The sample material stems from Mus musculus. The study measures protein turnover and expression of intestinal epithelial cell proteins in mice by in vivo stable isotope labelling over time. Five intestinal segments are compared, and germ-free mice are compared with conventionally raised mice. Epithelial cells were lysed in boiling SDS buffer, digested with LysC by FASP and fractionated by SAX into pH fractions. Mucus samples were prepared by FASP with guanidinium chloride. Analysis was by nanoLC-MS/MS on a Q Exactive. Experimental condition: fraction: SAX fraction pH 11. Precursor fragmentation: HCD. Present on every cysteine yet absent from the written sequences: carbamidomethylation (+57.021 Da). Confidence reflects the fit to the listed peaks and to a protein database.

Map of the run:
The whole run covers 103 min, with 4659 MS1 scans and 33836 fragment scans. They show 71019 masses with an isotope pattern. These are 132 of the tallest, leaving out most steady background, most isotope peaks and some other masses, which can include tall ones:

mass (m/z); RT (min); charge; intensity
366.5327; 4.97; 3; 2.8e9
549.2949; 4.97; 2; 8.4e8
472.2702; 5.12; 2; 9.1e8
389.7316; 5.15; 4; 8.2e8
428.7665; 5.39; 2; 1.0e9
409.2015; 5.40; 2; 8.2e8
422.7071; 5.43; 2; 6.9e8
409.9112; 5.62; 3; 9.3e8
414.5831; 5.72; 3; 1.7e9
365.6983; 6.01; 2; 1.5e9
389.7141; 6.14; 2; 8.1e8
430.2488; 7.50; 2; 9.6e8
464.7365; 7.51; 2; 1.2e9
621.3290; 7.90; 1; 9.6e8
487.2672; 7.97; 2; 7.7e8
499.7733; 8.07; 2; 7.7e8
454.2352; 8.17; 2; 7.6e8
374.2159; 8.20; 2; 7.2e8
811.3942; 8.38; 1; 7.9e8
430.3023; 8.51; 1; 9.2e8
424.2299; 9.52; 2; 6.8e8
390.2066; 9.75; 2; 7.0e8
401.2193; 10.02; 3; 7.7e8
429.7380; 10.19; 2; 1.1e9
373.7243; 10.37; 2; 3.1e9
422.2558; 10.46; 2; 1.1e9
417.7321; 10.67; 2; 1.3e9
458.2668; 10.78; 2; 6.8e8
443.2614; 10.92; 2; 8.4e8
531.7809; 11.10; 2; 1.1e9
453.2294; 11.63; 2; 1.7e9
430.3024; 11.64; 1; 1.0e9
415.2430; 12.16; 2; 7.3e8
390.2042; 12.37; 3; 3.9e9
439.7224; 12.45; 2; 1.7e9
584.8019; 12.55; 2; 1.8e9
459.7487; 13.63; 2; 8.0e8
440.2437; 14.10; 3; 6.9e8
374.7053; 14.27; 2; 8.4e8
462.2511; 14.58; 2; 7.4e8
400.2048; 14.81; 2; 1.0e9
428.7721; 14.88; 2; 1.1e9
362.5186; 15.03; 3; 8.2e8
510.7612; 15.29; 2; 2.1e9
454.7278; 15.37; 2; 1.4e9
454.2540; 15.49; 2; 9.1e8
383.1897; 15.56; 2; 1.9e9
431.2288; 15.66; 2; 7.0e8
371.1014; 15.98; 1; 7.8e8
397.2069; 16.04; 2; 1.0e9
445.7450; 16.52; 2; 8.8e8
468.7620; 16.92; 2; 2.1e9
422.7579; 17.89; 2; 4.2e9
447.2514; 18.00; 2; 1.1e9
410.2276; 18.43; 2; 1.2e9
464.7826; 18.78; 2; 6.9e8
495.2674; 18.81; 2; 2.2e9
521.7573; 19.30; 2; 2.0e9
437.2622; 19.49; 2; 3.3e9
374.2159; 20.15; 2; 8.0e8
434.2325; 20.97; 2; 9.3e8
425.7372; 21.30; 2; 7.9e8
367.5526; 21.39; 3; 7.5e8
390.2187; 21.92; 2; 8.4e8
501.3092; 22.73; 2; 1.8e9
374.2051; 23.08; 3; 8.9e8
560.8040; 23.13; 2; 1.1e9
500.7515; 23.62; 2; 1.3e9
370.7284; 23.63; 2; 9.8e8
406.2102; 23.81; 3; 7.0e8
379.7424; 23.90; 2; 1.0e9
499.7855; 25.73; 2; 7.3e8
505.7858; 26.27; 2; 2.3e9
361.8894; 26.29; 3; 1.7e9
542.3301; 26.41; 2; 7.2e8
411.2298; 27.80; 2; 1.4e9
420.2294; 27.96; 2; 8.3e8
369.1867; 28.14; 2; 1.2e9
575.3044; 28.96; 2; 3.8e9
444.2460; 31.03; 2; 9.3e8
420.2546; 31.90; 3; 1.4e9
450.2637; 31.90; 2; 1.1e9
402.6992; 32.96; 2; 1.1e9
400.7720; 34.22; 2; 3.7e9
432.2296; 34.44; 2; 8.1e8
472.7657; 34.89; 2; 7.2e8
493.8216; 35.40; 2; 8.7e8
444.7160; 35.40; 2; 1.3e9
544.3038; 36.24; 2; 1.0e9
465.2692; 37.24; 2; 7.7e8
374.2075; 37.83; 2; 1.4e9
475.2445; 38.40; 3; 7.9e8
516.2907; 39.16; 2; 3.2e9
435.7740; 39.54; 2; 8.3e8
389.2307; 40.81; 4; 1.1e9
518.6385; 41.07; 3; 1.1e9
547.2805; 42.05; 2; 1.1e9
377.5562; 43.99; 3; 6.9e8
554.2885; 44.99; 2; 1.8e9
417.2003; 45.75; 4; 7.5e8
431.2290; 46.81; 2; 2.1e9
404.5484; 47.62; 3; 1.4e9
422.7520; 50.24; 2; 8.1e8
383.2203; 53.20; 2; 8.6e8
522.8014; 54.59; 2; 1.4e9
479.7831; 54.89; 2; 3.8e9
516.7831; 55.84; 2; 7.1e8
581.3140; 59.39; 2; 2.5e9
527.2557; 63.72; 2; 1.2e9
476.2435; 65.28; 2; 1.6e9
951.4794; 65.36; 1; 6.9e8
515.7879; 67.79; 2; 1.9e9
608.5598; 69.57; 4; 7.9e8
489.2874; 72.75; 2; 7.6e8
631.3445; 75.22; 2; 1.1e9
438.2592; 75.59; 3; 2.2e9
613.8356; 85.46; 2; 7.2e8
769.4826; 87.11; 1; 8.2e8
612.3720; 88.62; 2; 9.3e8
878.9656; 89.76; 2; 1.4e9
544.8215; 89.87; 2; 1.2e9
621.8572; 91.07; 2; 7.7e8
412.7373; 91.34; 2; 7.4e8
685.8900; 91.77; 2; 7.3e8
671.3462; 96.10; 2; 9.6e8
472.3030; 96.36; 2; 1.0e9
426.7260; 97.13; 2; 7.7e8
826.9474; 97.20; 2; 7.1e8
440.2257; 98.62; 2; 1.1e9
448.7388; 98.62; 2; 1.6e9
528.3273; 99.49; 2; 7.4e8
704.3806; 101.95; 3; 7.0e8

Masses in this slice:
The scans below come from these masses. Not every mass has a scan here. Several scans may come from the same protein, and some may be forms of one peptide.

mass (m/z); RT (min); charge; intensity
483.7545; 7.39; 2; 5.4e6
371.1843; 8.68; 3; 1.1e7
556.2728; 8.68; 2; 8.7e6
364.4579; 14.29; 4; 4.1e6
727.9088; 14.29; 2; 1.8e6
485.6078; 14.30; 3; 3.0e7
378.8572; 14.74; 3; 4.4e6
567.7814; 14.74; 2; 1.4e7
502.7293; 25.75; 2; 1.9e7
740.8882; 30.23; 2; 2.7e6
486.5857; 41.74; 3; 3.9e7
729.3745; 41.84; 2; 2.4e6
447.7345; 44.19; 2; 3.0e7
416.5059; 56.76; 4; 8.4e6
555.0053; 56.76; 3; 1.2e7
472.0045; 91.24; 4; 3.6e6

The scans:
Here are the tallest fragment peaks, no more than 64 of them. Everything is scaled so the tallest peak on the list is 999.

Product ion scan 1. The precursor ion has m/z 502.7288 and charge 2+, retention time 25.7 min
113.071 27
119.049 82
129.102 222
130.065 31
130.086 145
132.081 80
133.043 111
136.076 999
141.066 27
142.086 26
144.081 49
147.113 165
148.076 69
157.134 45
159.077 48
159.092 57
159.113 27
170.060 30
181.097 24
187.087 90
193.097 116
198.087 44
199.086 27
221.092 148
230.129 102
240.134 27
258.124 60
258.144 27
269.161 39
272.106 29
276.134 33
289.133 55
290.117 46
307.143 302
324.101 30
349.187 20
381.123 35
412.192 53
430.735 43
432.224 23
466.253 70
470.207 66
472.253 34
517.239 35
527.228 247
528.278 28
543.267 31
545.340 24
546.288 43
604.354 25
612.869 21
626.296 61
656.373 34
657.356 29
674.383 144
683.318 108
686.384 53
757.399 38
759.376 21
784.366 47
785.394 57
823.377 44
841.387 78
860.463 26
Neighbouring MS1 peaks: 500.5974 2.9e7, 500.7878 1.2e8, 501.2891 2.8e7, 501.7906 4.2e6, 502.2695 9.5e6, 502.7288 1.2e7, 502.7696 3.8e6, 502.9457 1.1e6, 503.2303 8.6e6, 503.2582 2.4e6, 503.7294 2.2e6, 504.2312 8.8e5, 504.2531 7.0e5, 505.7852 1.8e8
Candidate: YGTGVGYCK
Chance of being right: 0.99
Peaks accounted for:
y1	147.113
y2	307.143
y3	470.207
y4	527.228
y5	626.296
y6	683.318
y7	784.366
y8	841.387
b2	221.092
y1-H2O	129.102
y1-NH3	130.086
y2-H2O	289.133
y2-NH3	290.117
y8-H2O	823.377
y8-H2O++	412.192
b6-H2O	517.239
a2	193.097
internal-GT-H2O	141.066
internal-GT	159.077
internal-TGV-H2O	240.134
internal-TGV	258.144
internal-YC	324.101
internal-GYC	381.123
immonium C(cam)	133.043
immonium Y	136.076

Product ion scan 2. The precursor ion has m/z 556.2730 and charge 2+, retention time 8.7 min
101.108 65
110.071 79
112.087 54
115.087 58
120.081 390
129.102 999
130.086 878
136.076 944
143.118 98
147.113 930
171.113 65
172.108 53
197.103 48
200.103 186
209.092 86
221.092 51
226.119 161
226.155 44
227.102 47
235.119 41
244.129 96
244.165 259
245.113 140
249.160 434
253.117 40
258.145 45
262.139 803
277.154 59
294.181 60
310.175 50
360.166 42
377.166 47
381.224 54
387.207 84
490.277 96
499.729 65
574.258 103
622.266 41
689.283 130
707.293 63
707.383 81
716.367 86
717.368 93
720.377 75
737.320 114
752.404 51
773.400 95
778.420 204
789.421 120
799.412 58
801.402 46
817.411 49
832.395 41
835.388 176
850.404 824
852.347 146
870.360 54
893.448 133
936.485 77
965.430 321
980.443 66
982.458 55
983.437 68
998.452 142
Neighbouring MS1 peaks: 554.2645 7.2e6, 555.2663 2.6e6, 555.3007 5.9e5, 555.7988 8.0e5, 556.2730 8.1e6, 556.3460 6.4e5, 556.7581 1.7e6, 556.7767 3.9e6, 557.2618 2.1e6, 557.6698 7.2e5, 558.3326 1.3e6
Candidate: LYGRGSTDDK
Chance of being right: 0.99
Peaks accounted for:
y1	147.113
y2	262.139
y3	377.166
y6	622.266
y8	835.388
y9	998.452
y9++	499.729
b2	277.154
b4	490.277
b8	850.404
b9	965.430
y1-H2O	129.102
y1-NH3	130.086
y2-H2O	244.129
y2-NH3	245.113
y9-H2O	980.443
b7-H2O	717.368
b8-H2O	832.395
a2	249.160
internal-YG	221.092
immonium K	101.108
immonium R-NH3	112.087
immonium Y	136.076

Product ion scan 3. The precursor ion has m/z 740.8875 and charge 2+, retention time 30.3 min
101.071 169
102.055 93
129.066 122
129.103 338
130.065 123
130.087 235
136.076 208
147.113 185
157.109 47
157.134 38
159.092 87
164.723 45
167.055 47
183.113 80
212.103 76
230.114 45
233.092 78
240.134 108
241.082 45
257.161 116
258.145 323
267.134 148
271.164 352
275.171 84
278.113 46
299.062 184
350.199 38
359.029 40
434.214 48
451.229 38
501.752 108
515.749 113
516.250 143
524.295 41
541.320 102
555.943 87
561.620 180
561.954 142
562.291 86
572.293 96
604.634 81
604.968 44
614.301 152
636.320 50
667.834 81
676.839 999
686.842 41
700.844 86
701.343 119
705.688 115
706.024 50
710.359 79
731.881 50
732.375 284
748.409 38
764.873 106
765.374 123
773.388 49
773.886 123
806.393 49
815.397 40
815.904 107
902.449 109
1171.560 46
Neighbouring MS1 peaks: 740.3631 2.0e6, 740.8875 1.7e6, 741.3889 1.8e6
Candidate: YNRISREWTQK
Chance of being right: 0.99
Peaks accounted for:
y1	147.113
y2	275.171
b2	278.113
b3	434.214
b10++	667.834
y1-H2O	129.103
y1-NH3	130.087
y2-H2O	257.161
y2-NH3	258.145
b7-NH3	902.449
precursor-H2O++	731.881
precursor-NH3++	732.375
immonium Q	101.071
immonium E	102.055
immonium Y	136.076
immonium W	159.092

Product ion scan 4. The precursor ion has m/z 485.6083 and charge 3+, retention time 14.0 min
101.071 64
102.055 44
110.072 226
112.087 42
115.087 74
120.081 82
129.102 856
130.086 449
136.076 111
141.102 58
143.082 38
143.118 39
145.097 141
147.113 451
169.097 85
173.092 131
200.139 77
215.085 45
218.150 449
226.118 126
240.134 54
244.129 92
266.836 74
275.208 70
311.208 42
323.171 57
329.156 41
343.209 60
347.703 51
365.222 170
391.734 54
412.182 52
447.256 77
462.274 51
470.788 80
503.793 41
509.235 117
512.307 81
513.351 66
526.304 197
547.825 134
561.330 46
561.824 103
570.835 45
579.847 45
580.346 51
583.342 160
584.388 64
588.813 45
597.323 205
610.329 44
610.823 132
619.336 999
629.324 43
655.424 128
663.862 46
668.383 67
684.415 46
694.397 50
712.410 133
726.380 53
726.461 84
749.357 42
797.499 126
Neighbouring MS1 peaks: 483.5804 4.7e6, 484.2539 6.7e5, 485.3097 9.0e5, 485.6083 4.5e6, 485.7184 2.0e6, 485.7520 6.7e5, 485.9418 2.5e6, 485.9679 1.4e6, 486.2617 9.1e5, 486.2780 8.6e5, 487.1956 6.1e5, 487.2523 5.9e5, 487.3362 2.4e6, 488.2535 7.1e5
Candidate: RTLRTTPPQADAK
Chance of being right: 0.99
Peaks accounted for:
y1	147.113
y2	218.150
y6	629.324
y7	726.380
b6++	365.222
b8++	462.274
b9++	526.304
b10++	561.824
b11++	619.336
y1-H2O	129.102
y1-NH3	130.086
y2-H2O	200.139
b6-NH3	712.410
b11-H2O++	610.329
b11-NH3++	610.823
internal-PQ	226.118
internal-PPQ	323.171
internal-PQAD	412.182
internal-PPQAD	509.235
immonium Q	101.071
immonium R-NH3	112.087

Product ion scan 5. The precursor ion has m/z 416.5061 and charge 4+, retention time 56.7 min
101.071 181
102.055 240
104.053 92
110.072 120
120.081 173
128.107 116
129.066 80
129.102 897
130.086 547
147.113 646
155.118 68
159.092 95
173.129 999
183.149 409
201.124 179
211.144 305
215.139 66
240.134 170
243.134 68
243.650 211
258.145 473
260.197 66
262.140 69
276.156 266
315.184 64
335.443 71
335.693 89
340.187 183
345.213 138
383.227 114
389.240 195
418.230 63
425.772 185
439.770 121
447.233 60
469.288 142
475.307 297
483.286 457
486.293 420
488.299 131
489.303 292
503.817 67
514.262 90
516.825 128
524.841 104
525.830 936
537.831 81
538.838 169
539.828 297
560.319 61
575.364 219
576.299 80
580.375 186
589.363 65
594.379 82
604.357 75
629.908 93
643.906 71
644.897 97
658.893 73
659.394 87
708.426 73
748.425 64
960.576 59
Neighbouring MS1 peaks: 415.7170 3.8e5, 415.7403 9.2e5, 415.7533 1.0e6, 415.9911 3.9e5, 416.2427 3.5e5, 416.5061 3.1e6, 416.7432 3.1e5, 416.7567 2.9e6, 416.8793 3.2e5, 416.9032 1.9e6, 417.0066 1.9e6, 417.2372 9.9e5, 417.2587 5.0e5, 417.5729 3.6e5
Candidate: TVGIRRQPGLVPLEK
Chance of being right: 0.99
Peaks accounted for:
y1	147.113
y2	276.156
y3	389.240
y4	486.293
y4++	243.650
y12+++	469.288
y13+++	488.299
b2	201.124
b3	258.145
b9++	483.286
b10++	539.828
b11++	589.363
y1-H2O	129.102
y1-NH3	130.086
b3-H2O	240.134
a2	173.129
internal-PL-CO	183.149
internal-PL	211.144
internal-LE-CO	215.139
internal-LE	243.134
internal-PLE	340.187
immonium Q	101.071
immonium E	102.055

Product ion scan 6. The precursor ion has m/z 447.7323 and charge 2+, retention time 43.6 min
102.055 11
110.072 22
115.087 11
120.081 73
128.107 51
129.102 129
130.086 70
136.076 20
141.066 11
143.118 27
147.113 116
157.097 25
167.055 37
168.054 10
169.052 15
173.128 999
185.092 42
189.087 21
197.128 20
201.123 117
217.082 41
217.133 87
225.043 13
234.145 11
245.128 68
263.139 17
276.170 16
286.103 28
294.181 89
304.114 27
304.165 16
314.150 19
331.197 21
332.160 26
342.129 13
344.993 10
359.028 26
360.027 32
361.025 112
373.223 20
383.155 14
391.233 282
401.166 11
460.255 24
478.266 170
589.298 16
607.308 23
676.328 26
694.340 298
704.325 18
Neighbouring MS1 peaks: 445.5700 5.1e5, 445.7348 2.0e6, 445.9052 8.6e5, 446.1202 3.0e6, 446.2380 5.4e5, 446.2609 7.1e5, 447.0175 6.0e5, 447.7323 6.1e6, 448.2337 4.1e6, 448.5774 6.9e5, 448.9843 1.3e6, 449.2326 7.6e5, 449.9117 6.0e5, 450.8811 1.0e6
Candidate: SLSESPFK
Chance of being right: 0.99
Peaks accounted for:
y1	147.113
y2	294.181
y3	391.233
y4	478.266
y5	607.308
y6	694.340
b2	201.123
y1-H2O	129.102
y1-NH3	130.086
y2-H2O	276.170
y3-H2O	373.223
y4-H2O	460.255
y5-H2O	589.298
y6-H2O	676.328
a2	173.128
internal-SP-CO	157.097
internal-SP	185.092
internal-SE-CO	189.087
internal-SE	217.082
internal-PF-CO	217.133
internal-PF	245.128
internal-SES-H2O	286.103
internal-SES	304.114
internal-SPF-H2O	314.150
internal-SPF	332.160
internal-SESP	401.166
immonium E	102.055
immonium F	120.081

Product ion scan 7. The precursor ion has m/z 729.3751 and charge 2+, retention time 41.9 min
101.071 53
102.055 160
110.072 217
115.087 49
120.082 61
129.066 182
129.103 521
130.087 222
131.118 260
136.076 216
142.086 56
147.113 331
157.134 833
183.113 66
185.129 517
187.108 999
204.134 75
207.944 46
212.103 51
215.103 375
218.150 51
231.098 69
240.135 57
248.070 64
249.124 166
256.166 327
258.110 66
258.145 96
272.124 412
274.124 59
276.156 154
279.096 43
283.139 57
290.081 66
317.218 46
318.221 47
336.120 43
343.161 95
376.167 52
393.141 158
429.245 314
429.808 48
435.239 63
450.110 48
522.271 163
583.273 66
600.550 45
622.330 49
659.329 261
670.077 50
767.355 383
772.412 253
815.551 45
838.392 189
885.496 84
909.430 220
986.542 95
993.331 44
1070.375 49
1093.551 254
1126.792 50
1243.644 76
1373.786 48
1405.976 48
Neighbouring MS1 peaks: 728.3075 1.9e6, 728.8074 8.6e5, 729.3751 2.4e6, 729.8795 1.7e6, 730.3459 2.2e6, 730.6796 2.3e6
Candidate: DVGAETLLHSCKK
Chance of being right: 0.99
Peaks accounted for:
y1	147.113
y3	435.239
y4	522.271
y5	659.329
y6	772.412
y7	885.496
y8	986.542
y11	1243.644
y11++	622.330
b2	215.103
b3	272.124
b4	343.161
y1-H2O	129.103
y1-NH3	130.087
b11-H2O++	583.273
a2	187.108
internal-GAE	258.110
internal-SCK	376.167
immonium E	102.055
immonium H	110.072

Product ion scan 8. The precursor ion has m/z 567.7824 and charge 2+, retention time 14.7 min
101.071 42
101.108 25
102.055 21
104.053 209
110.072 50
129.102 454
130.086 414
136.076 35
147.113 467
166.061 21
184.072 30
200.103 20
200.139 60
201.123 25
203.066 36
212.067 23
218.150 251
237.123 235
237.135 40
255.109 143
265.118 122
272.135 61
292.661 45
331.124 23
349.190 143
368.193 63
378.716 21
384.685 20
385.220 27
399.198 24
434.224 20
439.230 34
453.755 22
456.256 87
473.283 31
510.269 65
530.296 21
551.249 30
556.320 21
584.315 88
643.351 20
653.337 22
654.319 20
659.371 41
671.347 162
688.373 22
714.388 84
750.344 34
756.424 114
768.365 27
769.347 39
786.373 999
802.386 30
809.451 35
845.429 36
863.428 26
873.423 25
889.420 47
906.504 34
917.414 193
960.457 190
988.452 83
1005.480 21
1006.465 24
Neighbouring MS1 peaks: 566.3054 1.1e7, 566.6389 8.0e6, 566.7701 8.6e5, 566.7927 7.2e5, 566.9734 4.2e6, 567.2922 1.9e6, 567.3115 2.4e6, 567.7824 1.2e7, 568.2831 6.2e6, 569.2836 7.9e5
Candidate: DRLAQSDMAK
Chance of being right: 0.99
Peaks accounted for:
y1	147.113
y2	218.150
y3	349.190
y5	551.249
y7	750.344
y8	863.428
y9++	510.269
b2	272.135
b3	385.220
b4	456.256
b5	584.315
b5++	292.661
b6	671.347
b7	786.373
b8	917.414
b9	988.452
y1-H2O	129.102
y1-NH3	130.086
y2-H2O	200.139
y2-NH3	201.123
b2-NH3	255.109
b3-NH3	368.193
b4-NH3	439.230
b6-H2O	653.337
b6-NH3	654.319
b7-H2O	768.365
b7-NH3	769.347
b7-H2O++	384.685
a5	556.320
a6	643.351
a8	889.420
a9	960.457
internal-AQ	200.103
internal-SD	203.066
internal-QSD	331.124
immonium Q	101.071
immonium K	101.108
immonium M	104.053

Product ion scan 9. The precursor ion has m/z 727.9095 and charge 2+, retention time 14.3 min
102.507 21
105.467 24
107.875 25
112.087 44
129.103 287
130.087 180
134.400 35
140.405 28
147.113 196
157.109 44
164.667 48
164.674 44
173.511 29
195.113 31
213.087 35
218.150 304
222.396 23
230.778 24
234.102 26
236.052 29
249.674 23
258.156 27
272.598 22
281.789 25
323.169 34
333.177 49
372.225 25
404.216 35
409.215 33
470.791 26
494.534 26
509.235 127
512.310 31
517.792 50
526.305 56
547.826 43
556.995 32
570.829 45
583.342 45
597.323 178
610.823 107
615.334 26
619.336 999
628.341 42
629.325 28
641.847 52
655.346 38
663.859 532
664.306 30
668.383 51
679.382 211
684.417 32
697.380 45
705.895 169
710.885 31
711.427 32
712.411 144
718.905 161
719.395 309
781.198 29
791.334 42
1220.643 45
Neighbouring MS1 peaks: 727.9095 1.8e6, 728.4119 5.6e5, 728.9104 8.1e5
Same neutral mass as scan 4, at another charge and at about the same time. The peaks in common include that scan's b9++, b11++, y1, y2 and y6.
Candidate: RTLRTTPPQADAK
Chance of being right: 0.99
Peaks accounted for:
y1	147.113
y2	218.150
y3	333.177
y4	404.216
y6	629.325
b2	258.156
b9++	526.305
b11++	619.336
y1-H2O	129.103
y1-NH3	130.087
b6-H2O	711.427
b6-NH3	712.411
b9-NH3++	517.792
b11-NH3	1220.643
b11-NH3++	610.823
precursor-H2O++	718.905
precursor-NH3++	719.395
internal-PP	195.113
internal-PPQ	323.169
internal-PPQAD	509.235
immonium R-NH3	112.087

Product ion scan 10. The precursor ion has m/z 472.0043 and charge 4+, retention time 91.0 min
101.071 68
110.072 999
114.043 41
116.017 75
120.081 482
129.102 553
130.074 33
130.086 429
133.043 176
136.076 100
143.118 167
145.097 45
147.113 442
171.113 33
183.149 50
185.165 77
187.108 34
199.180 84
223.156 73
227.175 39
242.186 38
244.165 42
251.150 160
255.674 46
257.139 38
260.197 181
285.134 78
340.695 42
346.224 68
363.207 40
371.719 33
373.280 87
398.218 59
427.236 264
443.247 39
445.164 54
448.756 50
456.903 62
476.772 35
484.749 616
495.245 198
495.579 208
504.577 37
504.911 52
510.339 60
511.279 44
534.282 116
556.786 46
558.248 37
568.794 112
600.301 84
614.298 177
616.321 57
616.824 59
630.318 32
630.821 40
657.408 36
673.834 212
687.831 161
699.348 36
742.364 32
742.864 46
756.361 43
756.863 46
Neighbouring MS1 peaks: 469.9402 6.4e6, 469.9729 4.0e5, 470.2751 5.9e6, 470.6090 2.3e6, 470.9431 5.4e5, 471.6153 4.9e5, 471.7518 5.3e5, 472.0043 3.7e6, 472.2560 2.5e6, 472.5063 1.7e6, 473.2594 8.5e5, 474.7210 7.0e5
Candidate: DSRRPLQDVCFHLLK picked at isotope +1
Chance of being right: 0.99
Peaks accounted for:
y1	147.113
y2	260.197
y3	373.280
y4	510.339
y4++	255.674
y5	657.408
b6++	363.207
b7++	427.236
b8++	484.749
b9++	534.282
b10++	614.298
b11++	687.831
b12++	756.361
b12+++	504.577
y1-H2O	129.102
y1-NH3	130.086
y2-H2O	242.186
internal-LL-CO	199.180
internal-HL-CO	223.156
internal-LL	227.175
internal-HL	251.150
internal-FH-CO	257.139
internal-FH	285.134
internal-FHL	398.218
internal-CFH	445.164
internal-CFHL	558.248
immonium Q	101.071
immonium H	110.072
immonium F	120.081
immonium C(cam)	133.043
b12+++ M+1	504.911
b12++ M+1	756.863

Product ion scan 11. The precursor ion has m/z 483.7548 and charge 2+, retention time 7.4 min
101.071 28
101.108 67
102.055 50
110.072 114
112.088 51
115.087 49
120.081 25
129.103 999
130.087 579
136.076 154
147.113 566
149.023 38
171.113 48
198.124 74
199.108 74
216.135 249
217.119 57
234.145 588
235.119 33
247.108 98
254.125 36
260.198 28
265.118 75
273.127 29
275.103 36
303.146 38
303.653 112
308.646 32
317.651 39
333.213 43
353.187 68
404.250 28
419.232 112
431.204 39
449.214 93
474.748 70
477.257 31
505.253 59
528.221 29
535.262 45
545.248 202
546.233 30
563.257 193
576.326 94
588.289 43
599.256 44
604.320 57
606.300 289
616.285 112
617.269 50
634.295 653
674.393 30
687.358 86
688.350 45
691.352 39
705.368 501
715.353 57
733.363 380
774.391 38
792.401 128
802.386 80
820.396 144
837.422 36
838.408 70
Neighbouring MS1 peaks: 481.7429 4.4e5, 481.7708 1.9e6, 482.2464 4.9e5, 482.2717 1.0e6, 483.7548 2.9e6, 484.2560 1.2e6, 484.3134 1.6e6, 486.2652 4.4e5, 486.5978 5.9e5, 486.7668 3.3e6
Candidate: EYRNAVSK
Chance of being right: 0.99
Peaks accounted for:
y1	147.113
y2	234.145
y3	333.213
y4	404.250
y6	674.393
y7++	419.232
b3	449.214
b4	563.257
b5	634.295
b5++	317.651
b6	733.363
b7	820.396
y1-H2O	129.103
y1-NH3	130.087
y2-H2O	216.135
y2-NH3	217.119
b2-H2O	275.103
b3-H2O	431.204
b4-H2O	545.248
b4-NH3	546.233
b4-H2O++	273.127
b5-H2O	616.285
b5-NH3	617.269
b5-H2O++	308.646
b6-H2O	715.353
b7-H2O	802.386
a1	102.055
a2	265.118
a4	535.262
a5	606.300
a6	705.368
a7	792.401
precursor-H2O++	474.748
internal-AV	171.113
internal-YRNA	505.253
immonium K	101.108
immonium R-NH3	112.088
immonium Y	136.076

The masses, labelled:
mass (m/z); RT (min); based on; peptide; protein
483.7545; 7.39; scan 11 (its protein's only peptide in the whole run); EYRNAVSK; Anapc7 (rests on one peptide)
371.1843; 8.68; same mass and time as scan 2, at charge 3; LYGRGSTDDK; Cndp2
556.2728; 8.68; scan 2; LYGRGSTDDK; Cndp2
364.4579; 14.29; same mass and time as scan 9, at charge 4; RTLRTTPPQADAK; Acad11
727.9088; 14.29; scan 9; RTLRTTPPQADAK; Acad11
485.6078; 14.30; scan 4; RTLRTTPPQADAK; Acad11
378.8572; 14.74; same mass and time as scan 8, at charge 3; DRLAQSDMAK; Nup98
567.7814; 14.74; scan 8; DRLAQSDMAK; Nup98
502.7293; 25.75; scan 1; YGTGVGYCK; Acad11
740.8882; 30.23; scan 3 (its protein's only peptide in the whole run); YNRISREWTQK; Ube2d3 (rests on one peptide)
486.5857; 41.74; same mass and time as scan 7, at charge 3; DVGAETLLHSCKK; Cndp2
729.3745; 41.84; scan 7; DVGAETLLHSCKK; Cndp2
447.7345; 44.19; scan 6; SLSESPFK; Nup98
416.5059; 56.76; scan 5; TVGIRRQPGLVPLEK; Nup98
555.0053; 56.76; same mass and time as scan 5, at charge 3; TVGIRRQPGLVPLEK; Nup98
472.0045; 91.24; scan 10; DSRRPLQDVCFHLLK picked at isotope +1; Nup98

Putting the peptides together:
- Scans 1, 4 and 9: 2 peptides of Acyl-CoA dehydrogenase family member 11 (Acad11, Q80XL6). These scans cover residues 167-175 and 356-368 of its 779 residues.
- Scans 2 and 7: 2 peptides of Cytosolic non-specific dipeptidase (Cndp2, Q9D1A2). These scans cover residues 125-134 and 290-302 of its 475 residues.
- Scans 5, 6, 8 and 10: 4 peptides of Nuclear pore complex protein Nup98-Nup96 (Nup98, Q6PFD9). These scans cover residues 1107-1121, 1187-1194, 1482-1496 and 1739-1748 of its 1816 residues.